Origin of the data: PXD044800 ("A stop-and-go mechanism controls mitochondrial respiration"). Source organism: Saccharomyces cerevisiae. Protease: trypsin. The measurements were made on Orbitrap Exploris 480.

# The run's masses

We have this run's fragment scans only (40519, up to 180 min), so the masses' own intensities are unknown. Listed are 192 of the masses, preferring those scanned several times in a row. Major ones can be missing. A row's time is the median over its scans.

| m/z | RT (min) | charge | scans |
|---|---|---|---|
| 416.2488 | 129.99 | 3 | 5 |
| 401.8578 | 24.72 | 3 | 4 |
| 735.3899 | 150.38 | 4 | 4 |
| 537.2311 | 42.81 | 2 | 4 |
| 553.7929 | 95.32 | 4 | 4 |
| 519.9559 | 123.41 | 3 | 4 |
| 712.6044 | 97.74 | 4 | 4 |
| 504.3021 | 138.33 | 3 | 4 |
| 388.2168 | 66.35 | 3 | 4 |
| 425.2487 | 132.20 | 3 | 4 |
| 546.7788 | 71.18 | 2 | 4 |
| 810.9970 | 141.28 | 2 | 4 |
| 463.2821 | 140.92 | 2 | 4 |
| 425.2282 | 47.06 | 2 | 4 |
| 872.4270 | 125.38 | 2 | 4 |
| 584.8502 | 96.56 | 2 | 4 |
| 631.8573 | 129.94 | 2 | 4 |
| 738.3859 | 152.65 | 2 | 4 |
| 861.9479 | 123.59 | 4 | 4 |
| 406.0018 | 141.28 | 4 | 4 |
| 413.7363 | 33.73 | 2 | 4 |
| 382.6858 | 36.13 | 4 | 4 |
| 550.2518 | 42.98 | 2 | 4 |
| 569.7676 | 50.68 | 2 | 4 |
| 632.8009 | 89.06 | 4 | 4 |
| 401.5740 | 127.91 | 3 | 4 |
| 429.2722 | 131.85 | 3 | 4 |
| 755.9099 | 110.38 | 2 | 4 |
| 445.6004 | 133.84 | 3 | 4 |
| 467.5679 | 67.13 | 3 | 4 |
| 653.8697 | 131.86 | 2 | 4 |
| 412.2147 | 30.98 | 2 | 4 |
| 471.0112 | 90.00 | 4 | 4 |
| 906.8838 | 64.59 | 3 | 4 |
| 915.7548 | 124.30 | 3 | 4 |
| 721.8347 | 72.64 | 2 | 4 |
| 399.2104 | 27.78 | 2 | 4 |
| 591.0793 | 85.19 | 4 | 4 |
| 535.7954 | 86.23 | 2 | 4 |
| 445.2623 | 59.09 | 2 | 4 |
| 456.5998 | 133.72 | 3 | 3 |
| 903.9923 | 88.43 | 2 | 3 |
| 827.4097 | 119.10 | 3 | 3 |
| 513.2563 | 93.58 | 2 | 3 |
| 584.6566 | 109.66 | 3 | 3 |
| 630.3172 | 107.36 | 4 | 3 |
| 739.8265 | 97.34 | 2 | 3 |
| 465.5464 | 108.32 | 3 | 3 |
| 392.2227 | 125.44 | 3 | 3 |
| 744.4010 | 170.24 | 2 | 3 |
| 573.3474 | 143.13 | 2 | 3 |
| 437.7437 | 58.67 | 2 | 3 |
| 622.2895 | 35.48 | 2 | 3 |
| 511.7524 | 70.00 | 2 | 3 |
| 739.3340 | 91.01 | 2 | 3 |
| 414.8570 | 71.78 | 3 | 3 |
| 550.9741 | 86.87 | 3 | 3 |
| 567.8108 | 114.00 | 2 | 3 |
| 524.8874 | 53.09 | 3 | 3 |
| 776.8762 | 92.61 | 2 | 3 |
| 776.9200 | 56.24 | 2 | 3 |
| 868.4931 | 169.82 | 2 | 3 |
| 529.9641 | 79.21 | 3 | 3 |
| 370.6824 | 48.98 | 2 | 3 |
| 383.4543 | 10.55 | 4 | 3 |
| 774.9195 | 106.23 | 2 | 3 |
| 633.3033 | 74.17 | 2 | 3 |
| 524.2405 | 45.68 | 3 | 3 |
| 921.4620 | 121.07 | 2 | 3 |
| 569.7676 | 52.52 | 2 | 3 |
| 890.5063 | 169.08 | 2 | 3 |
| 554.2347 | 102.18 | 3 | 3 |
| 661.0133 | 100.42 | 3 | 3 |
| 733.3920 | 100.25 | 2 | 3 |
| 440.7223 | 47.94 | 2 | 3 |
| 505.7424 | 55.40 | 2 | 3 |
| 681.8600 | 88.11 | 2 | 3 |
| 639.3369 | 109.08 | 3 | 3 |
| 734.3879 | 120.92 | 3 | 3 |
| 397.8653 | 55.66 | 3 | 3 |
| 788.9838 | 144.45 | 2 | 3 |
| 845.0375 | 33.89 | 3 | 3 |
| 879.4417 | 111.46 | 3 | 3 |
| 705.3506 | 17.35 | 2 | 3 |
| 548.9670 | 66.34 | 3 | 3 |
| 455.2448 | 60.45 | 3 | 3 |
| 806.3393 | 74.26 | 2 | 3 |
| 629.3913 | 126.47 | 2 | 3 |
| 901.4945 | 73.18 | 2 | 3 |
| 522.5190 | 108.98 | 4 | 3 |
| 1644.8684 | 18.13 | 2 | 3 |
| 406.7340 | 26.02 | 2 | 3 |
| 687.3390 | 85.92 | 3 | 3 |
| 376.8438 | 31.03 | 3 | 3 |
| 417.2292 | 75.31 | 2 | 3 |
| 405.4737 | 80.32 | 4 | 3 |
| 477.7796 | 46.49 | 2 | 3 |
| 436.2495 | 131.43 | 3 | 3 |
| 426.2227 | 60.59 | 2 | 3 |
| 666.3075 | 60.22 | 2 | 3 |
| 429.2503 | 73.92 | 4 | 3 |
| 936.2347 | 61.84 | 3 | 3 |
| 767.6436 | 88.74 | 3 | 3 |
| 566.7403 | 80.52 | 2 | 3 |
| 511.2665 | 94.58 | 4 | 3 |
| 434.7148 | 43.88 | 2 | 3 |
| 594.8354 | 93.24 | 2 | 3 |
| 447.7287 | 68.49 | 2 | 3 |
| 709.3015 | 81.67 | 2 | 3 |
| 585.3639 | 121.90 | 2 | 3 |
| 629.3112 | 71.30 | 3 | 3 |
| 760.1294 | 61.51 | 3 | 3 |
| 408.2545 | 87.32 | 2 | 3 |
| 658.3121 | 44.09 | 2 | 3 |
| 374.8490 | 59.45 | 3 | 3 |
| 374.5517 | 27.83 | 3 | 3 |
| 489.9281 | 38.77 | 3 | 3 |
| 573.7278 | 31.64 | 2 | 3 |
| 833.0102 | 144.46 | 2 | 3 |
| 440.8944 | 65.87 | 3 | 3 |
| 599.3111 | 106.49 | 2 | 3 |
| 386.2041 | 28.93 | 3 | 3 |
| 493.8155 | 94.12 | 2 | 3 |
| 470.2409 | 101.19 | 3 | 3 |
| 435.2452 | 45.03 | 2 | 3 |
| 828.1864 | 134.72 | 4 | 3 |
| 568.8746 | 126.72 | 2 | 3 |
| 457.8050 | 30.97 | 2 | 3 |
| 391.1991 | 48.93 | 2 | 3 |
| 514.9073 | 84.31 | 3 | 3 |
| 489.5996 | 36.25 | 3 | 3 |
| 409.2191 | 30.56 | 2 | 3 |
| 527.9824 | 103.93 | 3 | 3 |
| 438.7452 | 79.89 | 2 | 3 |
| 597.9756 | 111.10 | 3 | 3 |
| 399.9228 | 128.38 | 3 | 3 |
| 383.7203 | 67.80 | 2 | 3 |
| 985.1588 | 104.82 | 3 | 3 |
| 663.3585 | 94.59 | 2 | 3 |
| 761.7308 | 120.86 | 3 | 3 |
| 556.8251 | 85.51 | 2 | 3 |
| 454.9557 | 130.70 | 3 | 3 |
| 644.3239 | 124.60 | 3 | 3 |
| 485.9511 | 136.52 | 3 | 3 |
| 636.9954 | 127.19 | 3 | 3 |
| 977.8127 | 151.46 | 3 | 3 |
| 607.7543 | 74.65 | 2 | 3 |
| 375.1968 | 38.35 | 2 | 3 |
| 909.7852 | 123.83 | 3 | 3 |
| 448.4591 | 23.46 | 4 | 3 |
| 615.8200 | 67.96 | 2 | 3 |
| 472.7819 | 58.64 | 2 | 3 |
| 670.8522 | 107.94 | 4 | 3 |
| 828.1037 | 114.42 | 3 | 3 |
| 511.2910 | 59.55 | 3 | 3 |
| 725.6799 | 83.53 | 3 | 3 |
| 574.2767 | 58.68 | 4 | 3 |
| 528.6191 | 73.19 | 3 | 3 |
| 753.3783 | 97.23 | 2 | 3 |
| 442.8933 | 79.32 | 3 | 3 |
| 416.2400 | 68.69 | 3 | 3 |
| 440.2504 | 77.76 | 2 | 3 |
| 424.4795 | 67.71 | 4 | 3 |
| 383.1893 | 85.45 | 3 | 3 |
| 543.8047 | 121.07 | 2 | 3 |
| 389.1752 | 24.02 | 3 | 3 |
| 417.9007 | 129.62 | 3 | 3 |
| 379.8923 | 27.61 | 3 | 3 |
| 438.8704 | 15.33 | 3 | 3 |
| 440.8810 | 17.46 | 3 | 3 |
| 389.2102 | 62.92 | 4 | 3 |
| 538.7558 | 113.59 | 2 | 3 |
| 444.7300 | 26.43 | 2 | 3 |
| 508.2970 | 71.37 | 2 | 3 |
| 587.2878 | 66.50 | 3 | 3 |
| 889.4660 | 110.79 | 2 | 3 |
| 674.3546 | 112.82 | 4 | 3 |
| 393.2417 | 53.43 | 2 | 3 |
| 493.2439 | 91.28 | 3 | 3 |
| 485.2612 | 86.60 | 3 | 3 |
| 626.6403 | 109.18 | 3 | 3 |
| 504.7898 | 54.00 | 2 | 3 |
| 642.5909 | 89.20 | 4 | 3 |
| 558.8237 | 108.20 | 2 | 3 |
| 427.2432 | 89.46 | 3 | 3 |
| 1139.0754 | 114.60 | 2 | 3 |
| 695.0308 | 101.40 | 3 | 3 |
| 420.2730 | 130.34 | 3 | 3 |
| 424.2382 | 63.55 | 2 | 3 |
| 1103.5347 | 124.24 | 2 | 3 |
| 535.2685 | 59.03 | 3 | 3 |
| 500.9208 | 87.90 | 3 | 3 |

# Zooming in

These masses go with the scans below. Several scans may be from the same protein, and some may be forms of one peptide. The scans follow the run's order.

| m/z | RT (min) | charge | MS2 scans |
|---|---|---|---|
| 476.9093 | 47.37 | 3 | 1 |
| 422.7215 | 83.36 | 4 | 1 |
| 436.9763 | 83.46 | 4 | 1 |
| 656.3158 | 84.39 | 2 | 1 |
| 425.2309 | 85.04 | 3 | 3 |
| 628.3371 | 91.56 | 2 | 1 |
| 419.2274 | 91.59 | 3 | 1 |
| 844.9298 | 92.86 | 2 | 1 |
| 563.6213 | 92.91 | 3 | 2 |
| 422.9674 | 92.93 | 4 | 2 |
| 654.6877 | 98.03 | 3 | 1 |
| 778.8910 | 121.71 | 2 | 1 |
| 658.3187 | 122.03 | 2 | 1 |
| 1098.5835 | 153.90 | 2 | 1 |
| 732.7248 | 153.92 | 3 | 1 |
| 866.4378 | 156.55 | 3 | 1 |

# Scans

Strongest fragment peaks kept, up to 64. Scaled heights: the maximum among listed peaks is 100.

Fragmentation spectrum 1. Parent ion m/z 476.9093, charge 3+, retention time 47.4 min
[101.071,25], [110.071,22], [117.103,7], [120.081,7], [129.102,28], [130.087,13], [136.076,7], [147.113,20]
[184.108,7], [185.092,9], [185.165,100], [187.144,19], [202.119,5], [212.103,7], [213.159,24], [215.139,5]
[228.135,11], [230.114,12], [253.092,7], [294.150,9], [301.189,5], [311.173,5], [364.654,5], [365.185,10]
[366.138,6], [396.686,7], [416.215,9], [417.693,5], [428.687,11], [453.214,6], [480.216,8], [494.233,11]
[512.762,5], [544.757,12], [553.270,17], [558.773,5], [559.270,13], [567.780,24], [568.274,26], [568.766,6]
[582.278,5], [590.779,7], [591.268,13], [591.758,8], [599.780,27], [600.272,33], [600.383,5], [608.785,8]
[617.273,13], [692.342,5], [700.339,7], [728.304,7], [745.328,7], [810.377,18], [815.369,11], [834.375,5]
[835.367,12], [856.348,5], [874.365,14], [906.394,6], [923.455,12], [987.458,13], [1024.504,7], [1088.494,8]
Peaks accounted for:
101.07 immonium Q
110.07 immonium H
129.10 y_1-H2O
130.09 y_1-NH3
147.11 y_1
185.17 a_2
187.14 internal-TL-CO
202.12 internal-QT-CO
212.10 internal-QT-H2O
213.16 b_2
215.14 internal-TL
228.14 internal-VQ
230.11 internal-QT
253.09 internal-HD
294.15 y_2
301.19 y_3-CH4SO
364.65 y_6-NH3++
365.19 y_3
416.22 y_4-CH4SO
428.69 y_7-H2O++
480.22 y_4
494.23 y_8++
544.76 y_9++
553.27 y_5-CH4SO
599.78 y_10-H2O++
600.27 y_10-NH3++
608.79 y_10++
617.27 y_5
728.30 y_6-NH3
745.33 y_6
810.38 y_7-CH4SO
923.46 y_8-CH4SO
987.46 y_8
1024.50 y_9-CH4SO
Interpretation: LVQTLEQHDAM[Oxidation]K, very strong
Protein: ATP synthase subunit alpha, mitochondrial (ATP1, P07251)

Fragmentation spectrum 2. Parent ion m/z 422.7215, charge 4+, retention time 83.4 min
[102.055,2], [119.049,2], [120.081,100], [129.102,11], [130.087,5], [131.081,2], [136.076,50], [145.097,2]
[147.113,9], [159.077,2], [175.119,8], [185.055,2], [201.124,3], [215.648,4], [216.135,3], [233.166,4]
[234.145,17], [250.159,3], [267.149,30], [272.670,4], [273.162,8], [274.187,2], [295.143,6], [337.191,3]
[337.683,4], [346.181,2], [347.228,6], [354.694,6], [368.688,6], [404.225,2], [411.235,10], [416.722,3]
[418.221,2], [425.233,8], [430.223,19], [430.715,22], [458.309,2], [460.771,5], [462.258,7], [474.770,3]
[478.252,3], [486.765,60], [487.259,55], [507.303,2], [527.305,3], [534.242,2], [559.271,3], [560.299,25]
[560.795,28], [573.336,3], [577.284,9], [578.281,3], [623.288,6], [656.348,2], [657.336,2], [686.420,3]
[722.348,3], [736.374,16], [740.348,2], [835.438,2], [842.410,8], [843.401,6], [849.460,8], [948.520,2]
Peaks accounted for:
129.10 y_1-H2O
130.09 y_1-NH3
136.08 immonium Y
147.11 y_1
216.14 y_2-H2O
234.15 y_2
347.23 y_3
368.69 b_7++
416.72 b_8-NH3++
418.22 parent-H2O++++
425.23 b_8++
462.26 y_4
474.77 b_9++
534.24 b_5-H2O
559.27 y_5-H2O
560.30 y_10-NH3++
577.28 y_5
623.29 b_6
736.37 b_7
740.35 y_6
849.46 b_8
948.52 b_9
Interpretation: DNGKHALIVYDDLSK, very strong
Protein: ATP synthase subunit alpha, mitochondrial (ATP1, P07251)

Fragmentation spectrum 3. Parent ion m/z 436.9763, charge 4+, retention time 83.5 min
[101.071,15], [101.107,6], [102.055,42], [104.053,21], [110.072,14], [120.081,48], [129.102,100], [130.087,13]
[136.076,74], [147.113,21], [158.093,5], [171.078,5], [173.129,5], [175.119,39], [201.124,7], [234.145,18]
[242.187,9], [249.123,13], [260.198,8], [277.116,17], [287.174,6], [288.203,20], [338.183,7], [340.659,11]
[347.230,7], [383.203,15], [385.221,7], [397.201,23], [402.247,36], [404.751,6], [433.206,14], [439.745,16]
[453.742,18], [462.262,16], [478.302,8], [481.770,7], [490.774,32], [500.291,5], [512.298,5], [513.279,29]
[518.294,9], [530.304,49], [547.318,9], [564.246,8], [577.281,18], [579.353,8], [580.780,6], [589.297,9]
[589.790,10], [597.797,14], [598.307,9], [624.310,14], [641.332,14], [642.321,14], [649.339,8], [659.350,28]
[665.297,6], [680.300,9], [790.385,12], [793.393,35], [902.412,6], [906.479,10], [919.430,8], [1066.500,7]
Peaks accounted for:
101.11 immonium K
110.07 immonium H
129.10 y_1-H2O
130.09 y_1-NH3
136.08 immonium Y
147.11 y_1
234.15 y_2
340.66 b_6++
347.23 y_3
397.20 b_7++
453.74 b_8++
462.26 y_4
577.28 y_5
642.32 b_11++
793.39 b_7
906.48 b_8
Interpretation: DNGK[Carbamidomethyl]HALIVYDDLSK, very weak; else [Carbamidomethyl]-DNGKHALIVYDDLSK, very weak; else DNGKH[Carbamidomethyl]ALIVYDDLSK, very weak; else D[Carbamidomethyl]NGKHALIVYDDLSK, very weak
Protein: ATP synthase subunit alpha, mitochondrial (ATP1, P07251), if the peptide is right

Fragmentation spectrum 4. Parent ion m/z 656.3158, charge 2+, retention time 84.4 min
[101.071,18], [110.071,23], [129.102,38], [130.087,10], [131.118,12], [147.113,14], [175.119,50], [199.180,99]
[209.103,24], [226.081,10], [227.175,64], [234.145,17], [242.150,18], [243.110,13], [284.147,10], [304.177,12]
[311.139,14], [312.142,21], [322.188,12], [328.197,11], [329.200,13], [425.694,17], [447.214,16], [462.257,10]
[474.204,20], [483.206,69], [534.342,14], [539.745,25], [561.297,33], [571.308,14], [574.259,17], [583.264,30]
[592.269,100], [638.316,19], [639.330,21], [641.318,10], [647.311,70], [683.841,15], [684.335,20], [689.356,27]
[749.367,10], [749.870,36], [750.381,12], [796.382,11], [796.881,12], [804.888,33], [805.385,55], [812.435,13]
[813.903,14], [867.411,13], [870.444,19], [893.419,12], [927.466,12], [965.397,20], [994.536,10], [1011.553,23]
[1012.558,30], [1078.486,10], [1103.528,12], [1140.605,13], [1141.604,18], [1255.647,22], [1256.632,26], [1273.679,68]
Against scan 2, this peptide measures about 376.24 Da lighter. Recurring here: scan 2's y_1, y_2 and y_4.
Peaks accounted for:
110.07 immonium H
129.10 y_1-H2O
130.09 y_1-NH3
147.11 y_1
209.10 b_2
234.15 y_2
304.18 b_3-H2O
322.19 b_3
425.69 b_7++
462.26 y_4
474.20 b_8-H2O++
483.21 b_8++
534.34 b_5
539.75 b_9++
574.26 b_10-H2O++
583.26 b_10++
647.31 parent-H2O++
965.40 b_8
1078.49 b_9
1103.53 y_9
Interpretation: HALIVYDDLSK and a calcium ion in place of two protons (+37.947 Da), position not fixed by the fragments, strong
Protein: ATP synthase subunit alpha, mitochondrial (ATP1, P07251)

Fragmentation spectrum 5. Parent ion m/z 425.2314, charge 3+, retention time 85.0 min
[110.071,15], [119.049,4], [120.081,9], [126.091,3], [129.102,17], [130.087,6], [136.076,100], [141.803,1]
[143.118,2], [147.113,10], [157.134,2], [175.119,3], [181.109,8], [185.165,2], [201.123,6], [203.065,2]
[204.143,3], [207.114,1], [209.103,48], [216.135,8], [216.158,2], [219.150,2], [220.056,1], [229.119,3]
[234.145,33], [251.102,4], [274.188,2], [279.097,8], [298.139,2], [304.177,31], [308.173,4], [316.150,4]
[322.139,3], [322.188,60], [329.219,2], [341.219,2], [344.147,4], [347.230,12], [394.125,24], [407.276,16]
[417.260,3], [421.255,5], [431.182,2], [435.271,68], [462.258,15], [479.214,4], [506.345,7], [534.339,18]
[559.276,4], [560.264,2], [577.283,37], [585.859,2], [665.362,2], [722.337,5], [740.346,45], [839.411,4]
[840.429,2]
Against scan 4, the neutral mass is about 37.94 Da lighter. Shared peaks include that scan's b_2, b_3, b_5, y_1, y_2 and y_4.
Peaks accounted for:
110.07 immonium H
129.10 y_1-H2O
130.09 y_1-NH3
136.08 immonium Y
147.11 y_1
181.11 a_2
201.12 internal-LS
209.10 b_2
216.14 y_2-H2O
229.12 internal-DL
234.15 y_2
251.10 internal-YD-CO
279.10 internal-YD
298.14 internal-DLS-H2O
304.18 b_3-H2O
316.15 internal-DLS
322.19 b_3
329.22 y_3-H2O
344.15 internal-DDL
347.23 y_3
394.13 internal-YDD
407.28 a_4
417.26 b_4-H2O
435.27 b_4
462.26 y_4
506.35 a_5
534.34 b_5
559.28 y_5-H2O
577.28 y_5
722.34 y_6-H2O
740.35 y_6
839.41 y_7
Interpretation: HALIVYDDLSK, very strong
Protein: ATP synthase subunit alpha, mitochondrial (ATP1, P07251)

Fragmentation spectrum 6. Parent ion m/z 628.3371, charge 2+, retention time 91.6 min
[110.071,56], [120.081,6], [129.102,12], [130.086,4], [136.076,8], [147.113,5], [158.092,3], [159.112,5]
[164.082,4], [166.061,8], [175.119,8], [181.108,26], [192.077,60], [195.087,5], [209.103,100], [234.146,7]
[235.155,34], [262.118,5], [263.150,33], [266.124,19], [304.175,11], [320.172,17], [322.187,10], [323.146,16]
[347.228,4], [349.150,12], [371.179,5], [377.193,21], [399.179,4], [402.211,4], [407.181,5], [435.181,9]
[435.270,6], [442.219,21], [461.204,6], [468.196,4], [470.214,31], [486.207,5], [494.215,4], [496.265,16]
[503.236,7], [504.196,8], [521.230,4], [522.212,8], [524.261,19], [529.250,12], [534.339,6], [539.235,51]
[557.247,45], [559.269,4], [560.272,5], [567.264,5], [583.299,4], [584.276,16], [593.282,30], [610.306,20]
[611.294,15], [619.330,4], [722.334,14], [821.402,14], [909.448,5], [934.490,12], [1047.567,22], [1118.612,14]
Peaks accounted for:
110.07 immonium H
129.10 y_1-H2O
130.09 y_1-NH3
136.08 immonium Y
147.11 y_1
181.11 a_2
209.10 b_2
234.15 y_2
304.18 b_3-H2O
322.19 b_3
347.23 y_3
435.27 b_4
534.34 b_5
559.27 y_5
619.33 parent-H2O++
722.33 y_6
821.40 y_7
909.45 b_8
934.49 y_8
1047.57 y_9
1118.61 y_10
Interpretation: HALIVYD[Dehydrated]DLSK, weak; else HALIVYDD[Dehydrated]LSK, weak
Protein: ATP synthase subunit alpha, mitochondrial (ATP1, P07251)

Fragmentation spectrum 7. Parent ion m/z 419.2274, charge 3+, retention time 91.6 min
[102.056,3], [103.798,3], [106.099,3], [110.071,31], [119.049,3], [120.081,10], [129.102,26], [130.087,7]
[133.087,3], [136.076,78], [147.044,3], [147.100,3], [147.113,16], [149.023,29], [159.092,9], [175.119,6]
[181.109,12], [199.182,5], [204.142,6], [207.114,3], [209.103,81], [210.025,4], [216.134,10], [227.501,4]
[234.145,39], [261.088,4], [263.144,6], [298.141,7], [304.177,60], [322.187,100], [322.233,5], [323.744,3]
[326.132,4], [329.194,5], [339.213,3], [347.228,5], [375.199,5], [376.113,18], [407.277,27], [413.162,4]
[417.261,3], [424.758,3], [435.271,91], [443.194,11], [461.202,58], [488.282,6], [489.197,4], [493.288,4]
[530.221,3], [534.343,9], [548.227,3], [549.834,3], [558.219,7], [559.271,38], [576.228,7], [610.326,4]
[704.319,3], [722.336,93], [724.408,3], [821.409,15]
Peaks accounted for:
110.07 immonium H
129.10 y_1-H2O
130.09 y_1-NH3
136.08 immonium Y
147.11 y_1
181.11 a_2
209.10 b_2
216.13 y_2-H2O
234.15 y_2
261.09 internal-YD[Dehydrated]
304.18 b_3-H2O
322.19 b_3
326.13 internal-D[Dehydrated]DL
347.23 y_3
376.11 internal-YD[Dehydrated]D
407.28 a_4
417.26 b_4-H2O
435.27 b_4
489.20 internal-YD[Dehydrated]DL
534.34 b_5
559.27 y_5
704.32 y_6-H2O
722.34 y_6
821.41 y_7
Interpretation: HALIVYD[Dehydrated]DLSK, weak; else HALIVYDD[Dehydrated]LSK, weak
Protein: ATP synthase subunit alpha, mitochondrial (ATP1, P07251)

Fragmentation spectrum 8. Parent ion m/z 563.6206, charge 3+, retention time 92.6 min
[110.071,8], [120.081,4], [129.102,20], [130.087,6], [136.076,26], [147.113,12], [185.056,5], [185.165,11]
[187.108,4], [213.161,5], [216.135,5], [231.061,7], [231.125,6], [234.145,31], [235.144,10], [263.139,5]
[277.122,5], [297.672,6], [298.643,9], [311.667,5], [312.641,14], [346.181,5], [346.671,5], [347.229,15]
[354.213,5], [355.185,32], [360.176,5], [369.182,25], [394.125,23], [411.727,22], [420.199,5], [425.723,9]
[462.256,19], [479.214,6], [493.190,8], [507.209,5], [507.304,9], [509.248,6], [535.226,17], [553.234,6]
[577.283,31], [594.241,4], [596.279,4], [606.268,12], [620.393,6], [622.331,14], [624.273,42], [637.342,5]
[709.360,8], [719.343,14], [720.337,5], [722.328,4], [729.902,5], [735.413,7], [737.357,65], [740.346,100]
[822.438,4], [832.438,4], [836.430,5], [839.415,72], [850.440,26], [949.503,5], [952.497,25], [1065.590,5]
Against scan 2, this peptide measures about 0.98 Da heavier. The peaks in common include that scan's y_1, y_2, y_3, y_4, y_5 and y_6. Shifted by that mass, divided by the ion's charge: that scan's b_6 to 624.27, b_7 to 737.36, b_7++ to 369.18, b_8 to 850.44, b_8++ to 425.72.
Peaks accounted for:
110.07 immonium H
129.10 y_1-H2O
130.09 y_1-NH3
136.08 immonium Y
147.11 y_1
185.17 internal-IV-CO
213.16 internal-IV
216.14 y_2-H2O
231.06 b_2
234.15 y_2
235.14 internal-VY-CO
263.14 internal-VY
277.12 b_5++
312.64 b_6++
347.23 y_3
360.18 b_7-H2O++
369.18 b_7++
394.13 internal-YDD
425.72 b_8++
462.26 y_4
493.19 internal-VYDD
507.21 internal-YDDL
535.23 b_5-H2O
553.23 b_5
577.28 y_5
596.28 a_6
606.27 b_6-H2O
624.27 b_6
637.34 y_11++
709.36 a_7
719.34 b_7-H2O
720.34 b_7-NH3
729.90 y_13++
737.36 b_7
740.35 y_6
832.44 b_8-H2O
839.42 y_7
850.44 b_8
949.50 b_9
952.50 y_8
1065.59 y_9
Interpretation: DN[Deamidated]GKHALIVYDDLSK, very strong
Protein: ATP synthase subunit alpha, mitochondrial (ATP1, P07251)

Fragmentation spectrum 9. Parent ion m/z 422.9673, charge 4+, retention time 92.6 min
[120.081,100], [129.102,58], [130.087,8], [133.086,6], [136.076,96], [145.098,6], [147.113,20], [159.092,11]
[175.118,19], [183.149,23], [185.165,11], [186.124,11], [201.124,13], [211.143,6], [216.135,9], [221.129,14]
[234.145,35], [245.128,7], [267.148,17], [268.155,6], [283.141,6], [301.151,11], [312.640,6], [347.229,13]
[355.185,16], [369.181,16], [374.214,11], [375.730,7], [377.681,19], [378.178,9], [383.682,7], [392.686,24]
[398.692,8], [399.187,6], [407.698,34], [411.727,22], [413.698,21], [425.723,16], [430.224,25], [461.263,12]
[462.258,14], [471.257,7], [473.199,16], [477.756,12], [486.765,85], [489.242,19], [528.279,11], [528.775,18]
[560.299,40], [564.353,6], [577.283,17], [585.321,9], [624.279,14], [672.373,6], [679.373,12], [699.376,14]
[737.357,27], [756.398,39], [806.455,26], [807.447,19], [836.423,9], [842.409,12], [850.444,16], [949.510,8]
Same neutral mass as scan 8, at another charge and at about the same time. The peaks in common include that scan's b_8, b_8++, b_9, y_1, y_2, y_3, y_4 and y_5.
Peaks accounted for:
129.10 y_1-H2O
130.09 y_1-NH3
136.08 immonium Y
147.11 y_1
216.14 y_2-H2O
234.15 y_2
301.15 internal-N[Deamidated]GK
312.64 b_6++
347.23 y_3
369.18 b_7++
425.72 b_8++
462.26 y_4
560.30 y_10-NH3++
577.28 y_5
624.28 b_6
737.36 b_7
850.44 b_8
949.51 b_9
Interpretation: DN[Deamidated]GKHALIVYDDLSK, strong
Protein: ATP synthase subunit alpha, mitochondrial (ATP1, P07251)

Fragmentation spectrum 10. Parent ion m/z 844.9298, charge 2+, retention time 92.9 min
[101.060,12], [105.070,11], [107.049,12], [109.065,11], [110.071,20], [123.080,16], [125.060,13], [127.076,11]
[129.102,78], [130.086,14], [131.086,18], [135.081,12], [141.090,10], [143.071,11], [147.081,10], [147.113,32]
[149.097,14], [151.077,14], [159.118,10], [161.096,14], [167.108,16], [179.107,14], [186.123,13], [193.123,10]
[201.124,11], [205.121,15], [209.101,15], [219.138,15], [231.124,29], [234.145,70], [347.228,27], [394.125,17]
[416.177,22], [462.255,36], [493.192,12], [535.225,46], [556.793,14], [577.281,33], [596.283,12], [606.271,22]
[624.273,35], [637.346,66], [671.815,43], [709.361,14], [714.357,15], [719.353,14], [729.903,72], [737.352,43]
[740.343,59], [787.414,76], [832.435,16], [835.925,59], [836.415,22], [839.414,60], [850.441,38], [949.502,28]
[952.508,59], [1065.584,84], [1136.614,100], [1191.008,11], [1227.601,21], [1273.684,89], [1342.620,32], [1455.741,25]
Same neutral mass as scan 9, in a different charge state and at about the same time. Shared peaks include scan 9's b_7, b_8, b_9, y_1, y_2, y_3, y_4 and y_5.
Peaks accounted for:
110.07 immonium H
129.10 y_1-H2O
130.09 y_1-NH3
147.11 y_1
186.12 internal-GK
201.12 internal-LS
209.10 internal-HA
234.15 y_2
347.23 y_3
394.13 internal-YDD
416.18 b_4
462.26 y_4
493.19 internal-VYDD
535.23 b_5-H2O
556.79 b_10++
577.28 y_5
606.27 b_6-H2O
624.27 b_6
637.35 y_11++
671.82 b_12++
709.36 a_7
719.35 b_7-H2O
729.90 y_13++
737.35 b_7
740.34 y_6
787.41 y_14++
832.44 b_8-H2O
835.93 parent-H2O++
836.42 parent-NH3++
839.41 y_7
850.44 b_8
949.50 b_9
952.51 y_8
1065.58 y_9
1136.61 y_10
1227.60 b_11
1273.68 y_11
1342.62 b_12
Interpretation: DN[Deamidated]GKHALIVYDDLSK, very strong
Protein: ATP synthase subunit alpha, mitochondrial (ATP1, P07251)

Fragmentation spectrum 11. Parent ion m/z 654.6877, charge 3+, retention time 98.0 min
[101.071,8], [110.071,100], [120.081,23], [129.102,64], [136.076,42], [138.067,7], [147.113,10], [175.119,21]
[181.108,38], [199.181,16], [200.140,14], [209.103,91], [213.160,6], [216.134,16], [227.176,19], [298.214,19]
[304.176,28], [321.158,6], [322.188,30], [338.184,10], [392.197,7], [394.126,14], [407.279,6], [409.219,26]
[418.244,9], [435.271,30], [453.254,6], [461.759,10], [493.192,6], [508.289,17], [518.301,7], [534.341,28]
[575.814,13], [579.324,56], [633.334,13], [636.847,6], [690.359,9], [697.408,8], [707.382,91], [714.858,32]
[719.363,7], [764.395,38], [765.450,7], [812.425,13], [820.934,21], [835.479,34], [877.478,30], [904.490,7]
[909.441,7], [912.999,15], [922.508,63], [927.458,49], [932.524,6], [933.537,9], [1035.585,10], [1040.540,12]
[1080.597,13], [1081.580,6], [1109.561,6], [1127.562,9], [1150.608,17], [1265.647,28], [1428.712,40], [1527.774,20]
Compared with scan 5, this peptide measures about 688.37 Da heavier. Recurring here: that scan's b_2, b_3, b_4 and b_5. Shifted by that mass: that scan's y_1 to 835.48 (y_7 here), y_2 to 922.51 (y_8 here), y_3 to 1035.59 (y_9 here), y_5 to 1265.65 (y_11 here), y_6 to 1428.71 (y_12 here).
Peaks accounted for:
101.07 immonium Q
110.07 immonium H
136.08 immonium Y
175.12 y_1
181.11 a_2
199.18 internal-LI-CO
209.10 b_2
213.16 internal-IV
216.13 internal-SK
227.18 internal-LI
298.21 internal-ALI
304.18 b_3-H2O
321.16 y_2-NH3
322.19 b_3
338.18 y_2
392.20 y_3-NH3
394.13 internal-YDD
407.28 a_4
409.22 y_3
418.24 y_7++
435.27 b_4
461.76 y_8++
493.19 internal-VYDD
508.29 y_4
518.30 y_9++
534.34 b_5
575.81 y_10++
579.32 y_5
633.33 y_11++
690.36 y_6-NH3
697.41 b_6
707.38 y_6
714.86 y_12++
764.40 y_13++
812.43 b_7
820.93 y_14++
835.48 y_7
877.48 y_15++
904.49 y_8-H2O
909.44 b_8-H2O
913.00 y_16++
922.51 y_8
927.46 b_8
1035.59 y_9
1040.54 b_9
1109.56 b_10-H2O
1127.56 b_10
1265.65 y_11
1428.71 y_12
1527.77 y_13
Interpretation: HALIVYDDLSKQAVAYR, very strong
Protein: ATP synthase subunit alpha, mitochondrial (ATP1, P07251)

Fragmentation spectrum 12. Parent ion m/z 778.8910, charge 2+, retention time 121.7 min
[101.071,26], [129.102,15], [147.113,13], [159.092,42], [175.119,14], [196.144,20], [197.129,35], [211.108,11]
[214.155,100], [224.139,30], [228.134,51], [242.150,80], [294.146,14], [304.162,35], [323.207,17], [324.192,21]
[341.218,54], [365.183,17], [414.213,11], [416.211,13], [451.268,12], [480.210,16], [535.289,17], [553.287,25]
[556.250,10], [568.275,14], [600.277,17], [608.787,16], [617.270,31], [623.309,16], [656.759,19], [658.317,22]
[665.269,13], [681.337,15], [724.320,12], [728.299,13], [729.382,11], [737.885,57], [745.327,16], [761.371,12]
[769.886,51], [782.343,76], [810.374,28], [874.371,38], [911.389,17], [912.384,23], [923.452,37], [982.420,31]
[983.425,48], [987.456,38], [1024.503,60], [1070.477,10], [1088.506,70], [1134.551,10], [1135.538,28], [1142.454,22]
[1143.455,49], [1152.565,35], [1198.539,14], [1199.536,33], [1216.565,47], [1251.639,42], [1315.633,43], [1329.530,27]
Compared with scan 1, this peptide measures about 128.06 Da heavier. Recurring here: scan 1's y_1, y_2, y_3, y_4, y_5, y_6, y_8 and y_10++. Shifted by that mass: scan 1's b_2 to 341.22 (b_3 here).
Peaks accounted for:
101.07 a_1
129.10 y_1-H2O
147.11 y_1
214.16 a_2
224.14 b_2-H2O
228.13 internal-VQ
242.15 b_2
294.15 y_2
323.21 b_3-H2O
324.19 b_3-NH3
341.22 b_3
365.18 y_3
416.21 y_4-CH4SO
451.27 b_4-H2O
480.21 y_4
600.28 y_10-NH3++
608.79 y_10++
617.27 y_5
623.31 b_11-H2O++
658.32 y_11++
728.30 y_6-NH3
745.33 y_6
769.89 parent-H2O++
810.37 y_7-CH4SO
874.37 y_7
923.45 y_8-CH4SO
987.46 y_8
1024.50 y_9-CH4SO
1088.51 y_9
1152.57 y_10-CH4SO
1198.54 y_10-H2O
1199.54 y_10-NH3
1216.57 y_10
1251.64 y_11-CH4SO
1315.63 y_11
Interpretation: QLVQTLEQHDAM[Oxidation]K, very strong
Protein: ATP synthase subunit alpha, mitochondrial (ATP1, P07251)

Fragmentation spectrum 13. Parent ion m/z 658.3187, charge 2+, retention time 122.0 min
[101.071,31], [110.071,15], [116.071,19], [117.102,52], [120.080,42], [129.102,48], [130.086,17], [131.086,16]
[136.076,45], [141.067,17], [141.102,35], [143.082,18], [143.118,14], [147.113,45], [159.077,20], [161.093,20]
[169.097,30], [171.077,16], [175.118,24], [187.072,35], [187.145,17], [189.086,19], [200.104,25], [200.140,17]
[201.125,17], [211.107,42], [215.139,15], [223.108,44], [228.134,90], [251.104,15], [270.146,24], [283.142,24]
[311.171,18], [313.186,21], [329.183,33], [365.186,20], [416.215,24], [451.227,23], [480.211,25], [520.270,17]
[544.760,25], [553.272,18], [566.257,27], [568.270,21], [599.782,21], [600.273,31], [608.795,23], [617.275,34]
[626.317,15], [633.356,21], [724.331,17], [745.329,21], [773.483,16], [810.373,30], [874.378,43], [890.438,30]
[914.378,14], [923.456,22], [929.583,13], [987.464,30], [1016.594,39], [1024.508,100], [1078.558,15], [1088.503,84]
Relative to scan 1, the neutral mass is about 113.08 Da lighter. Shared peaks include scan 1's y_1, y_3, y_4, y_5, y_6, y_8, y_9++ and y_10++.
Peaks accounted for:
101.07 immonium Q
110.07 immonium H
129.10 y_1-H2O
130.09 y_1-NH3
147.11 y_1
200.14 a_2
211.11 b_2-NH3
228.13 b_2
311.17 b_3-H2O
329.18 b_3
365.19 y_3
416.22 y_4-CH4SO
480.21 y_4
544.76 y_9++
553.27 y_5-CH4SO
599.78 y_10-H2O++
600.27 y_10-NH3++
608.80 y_10++
617.28 y_5
745.33 y_6
810.37 y_7-CH4SO
874.38 y_7
923.46 y_8-CH4SO
987.46 y_8
1024.51 y_9-CH4SO
1088.50 y_9
Interpretation: VQTLEQHDAM[Oxidation]K, very strong
Protein: ATP synthase subunit alpha, mitochondrial (ATP1, P07251)

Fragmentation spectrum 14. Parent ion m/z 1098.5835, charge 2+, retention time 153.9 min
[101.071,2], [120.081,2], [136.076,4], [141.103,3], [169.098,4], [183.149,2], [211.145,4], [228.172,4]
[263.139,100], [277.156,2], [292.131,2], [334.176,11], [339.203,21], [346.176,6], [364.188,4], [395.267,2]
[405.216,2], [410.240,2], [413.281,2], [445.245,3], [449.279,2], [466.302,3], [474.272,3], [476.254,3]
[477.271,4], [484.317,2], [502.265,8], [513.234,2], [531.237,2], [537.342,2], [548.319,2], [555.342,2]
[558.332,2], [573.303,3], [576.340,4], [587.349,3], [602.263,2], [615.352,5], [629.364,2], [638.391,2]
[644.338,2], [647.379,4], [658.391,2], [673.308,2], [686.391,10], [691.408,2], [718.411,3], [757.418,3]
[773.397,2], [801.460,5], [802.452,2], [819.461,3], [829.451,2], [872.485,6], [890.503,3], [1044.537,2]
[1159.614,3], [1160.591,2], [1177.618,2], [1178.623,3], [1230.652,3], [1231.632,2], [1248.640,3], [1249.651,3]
Peaks accounted for:
101.07 immonium Q
120.08 immonium F
136.08 immonium Y
141.10 internal-AP-CO
169.10 internal-AP
183.15 internal-PL-CO
211.15 internal-PL
263.14 y_2
277.16 internal-YL
292.13 internal-QY
334.18 y_3
339.20 internal-PLQ
346.18 b_3-H2O
364.19 b_3
405.22 internal-LQY
410.24 internal-APLQ
445.25 internal-YLAP
449.28 a_4
477.27 b_4
502.27 internal-PLQY
558.33 b_5-H2O
576.34 b_5
615.35 internal-PLQYL
629.36 b_6-H2O
647.38 b_6
686.39 internal-PLQYLA
718.41 b_7
801.46 b_8-H2O
819.46 b_8
872.49 b_9-H2O
890.50 b_9
1159.61 b_12-H2O
1177.62 b_12
1178.62 b_12 isotope
1230.65 b_13-H2O
1248.64 b_13
1249.65 b_13 isotope
Interpretation: YSIIVAATASEAAPLQYLAPF, very strong
Protein: ATP synthase subunit alpha, mitochondrial (ATP1, P07251)

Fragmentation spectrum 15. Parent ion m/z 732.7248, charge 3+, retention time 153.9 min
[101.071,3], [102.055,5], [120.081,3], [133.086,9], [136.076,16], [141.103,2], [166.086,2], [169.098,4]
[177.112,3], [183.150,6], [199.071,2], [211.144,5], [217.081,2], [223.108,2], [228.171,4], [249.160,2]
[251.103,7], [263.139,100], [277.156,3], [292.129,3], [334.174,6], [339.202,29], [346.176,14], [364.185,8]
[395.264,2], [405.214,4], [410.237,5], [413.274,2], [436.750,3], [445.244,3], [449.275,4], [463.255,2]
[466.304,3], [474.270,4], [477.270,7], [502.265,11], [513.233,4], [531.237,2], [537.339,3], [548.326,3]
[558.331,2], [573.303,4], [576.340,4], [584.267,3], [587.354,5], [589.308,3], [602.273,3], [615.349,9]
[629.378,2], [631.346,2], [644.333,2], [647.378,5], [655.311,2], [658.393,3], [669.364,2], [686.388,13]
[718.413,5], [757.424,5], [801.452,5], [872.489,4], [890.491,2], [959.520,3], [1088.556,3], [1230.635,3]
The same neutral mass as scan 14, at another charge and at about the same time. Recurring here: scan 14's b_3, b_4, b_5, b_6, b_7, b_9, y_2 and y_3.
Peaks accounted for:
101.07 immonium Q
102.06 immonium E
120.08 immonium F
136.08 immonium Y
141.10 internal-AP-CO
166.09 y_1
169.10 internal-AP
183.15 internal-PL-CO
199.07 internal-SE-H2O
211.14 internal-PL
217.08 internal-SE
223.11 a_2
249.16 internal-YL-CO
251.10 b_2
263.14 y_2
277.16 internal-YL
292.13 internal-QY
334.17 y_3
339.20 internal-PLQ
346.18 b_3-H2O
364.19 b_3
405.21 internal-LQY
410.24 internal-APLQ
413.27 internal-SIIV
445.24 internal-YLAP
449.28 a_4
477.27 b_4
502.27 internal-PLQY
558.33 b_5-H2O
576.34 b_5
615.35 internal-PLQYL
647.38 b_6
686.39 internal-PLQYLA
718.41 b_7
801.45 b_8-H2O
872.49 b_9-H2O
890.49 b_9
959.52 b_10-H2O
1088.56 b_11-H2O
1230.64 b_13-H2O
Interpretation: YSIIVAATASEAAPLQYLAPF, very strong
Protein: ATP synthase subunit alpha, mitochondrial (ATP1, P07251)

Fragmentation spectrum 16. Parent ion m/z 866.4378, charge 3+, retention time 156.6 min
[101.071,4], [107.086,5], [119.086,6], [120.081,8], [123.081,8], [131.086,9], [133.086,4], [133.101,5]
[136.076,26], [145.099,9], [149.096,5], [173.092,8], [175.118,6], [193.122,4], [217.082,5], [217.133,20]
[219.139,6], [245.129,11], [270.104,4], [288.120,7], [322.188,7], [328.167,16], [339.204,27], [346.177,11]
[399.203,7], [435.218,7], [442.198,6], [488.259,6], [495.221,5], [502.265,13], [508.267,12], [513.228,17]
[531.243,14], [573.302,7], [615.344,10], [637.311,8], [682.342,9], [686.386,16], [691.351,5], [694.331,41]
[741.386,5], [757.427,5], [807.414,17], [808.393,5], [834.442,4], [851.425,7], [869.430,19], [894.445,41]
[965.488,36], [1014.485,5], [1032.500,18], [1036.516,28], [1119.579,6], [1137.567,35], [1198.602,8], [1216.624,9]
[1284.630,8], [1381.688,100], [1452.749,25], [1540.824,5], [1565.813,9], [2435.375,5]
Peaks accounted for:
101.07 immonium Q
120.08 immonium F
136.08 immonium Y
145.10 a_2
173.09 b_2
175.12 y_1
217.08 internal-SE
217.13 internal-PF-CO
245.13 internal-PF
288.12 internal-ASE
322.19 y_2
328.17 internal-PFT-H2O
339.20 internal-PLQ
346.18 internal-PFT
442.20 b_5-H2O
502.27 internal-PLQY
508.27 y_3
513.23 b_6-H2O
531.24 b_6
637.31 y_4
682.34 y_12-H2O++
686.39 internal-PLQYLA
691.35 y_12++
694.33 y_5
741.39 b_8
807.41 y_6
851.43 b_9-H2O
869.43 b_9
894.45 y_7
965.49 y_8
1014.49 b_10-H2O
1032.50 b_10
1036.52 y_9
1137.57 y_10
1198.60 b_12-H2O
1216.62 b_12
1284.63 y_11
1381.69 y_12
1452.75 y_13
1565.81 y_14
Interpretation: TASEAAPLQYLAPFTAASIGEWFR, very strong
Protein: ATP synthase subunit alpha, mitochondrial (ATP1, P07251)

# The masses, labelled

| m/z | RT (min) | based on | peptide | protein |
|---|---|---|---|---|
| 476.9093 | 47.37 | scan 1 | LVQTLEQHDAM[Oxidation]K | ATP1 |
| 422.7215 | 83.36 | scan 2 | DNGKHALIVYDDLSK | ATP1 |
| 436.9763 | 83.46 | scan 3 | DNGK[Carbamidomethyl]HALIVYDDLSK (only a guess) | ATP1, if the peptide is right |
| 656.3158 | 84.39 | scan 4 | HALIVYDDLSK plus a calcium ion in place of two protons (+37.947 Da), site not determined | ATP1 |
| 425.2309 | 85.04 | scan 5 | HALIVYDDLSK | ATP1 |
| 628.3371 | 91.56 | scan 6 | HALIVYD[Dehydrated]DLSK (site uncertain) | ATP1 |
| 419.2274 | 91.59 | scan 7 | HALIVYD[Dehydrated]DLSK (site uncertain) | ATP1 |
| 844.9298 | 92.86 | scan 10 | DN[Deamidated]GKHALIVYDDLSK | ATP1 |
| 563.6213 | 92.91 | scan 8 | DN[Deamidated]GKHALIVYDDLSK | ATP1 |
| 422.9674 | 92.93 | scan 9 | DN[Deamidated]GKHALIVYDDLSK | ATP1 |
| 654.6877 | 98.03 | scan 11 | HALIVYDDLSKQAVAYR | ATP1 |
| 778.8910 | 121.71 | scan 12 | QLVQTLEQHDAM[Oxidation]K | ATP1 |
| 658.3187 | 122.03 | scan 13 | VQTLEQHDAM[Oxidation]K | ATP1 |
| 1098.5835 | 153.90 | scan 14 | YSIIVAATASEAAPLQYLAPF | ATP1 |
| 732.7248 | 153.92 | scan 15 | YSIIVAATASEAAPLQYLAPF | ATP1 |
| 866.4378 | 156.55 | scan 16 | TASEAAPLQYLAPFTAASIGEWFR | ATP1 |

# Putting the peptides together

- Scans 1, 2, 4, 5, 6, 7, 8, 9, 10, 11, 12, 13, 14, 15 and 16: 8 peptides of ATP synthase subunit alpha, mitochondrial (ATP1, P07251). These scans cover residues 252-316 of its 545 residues. Scan 3 may belong here too.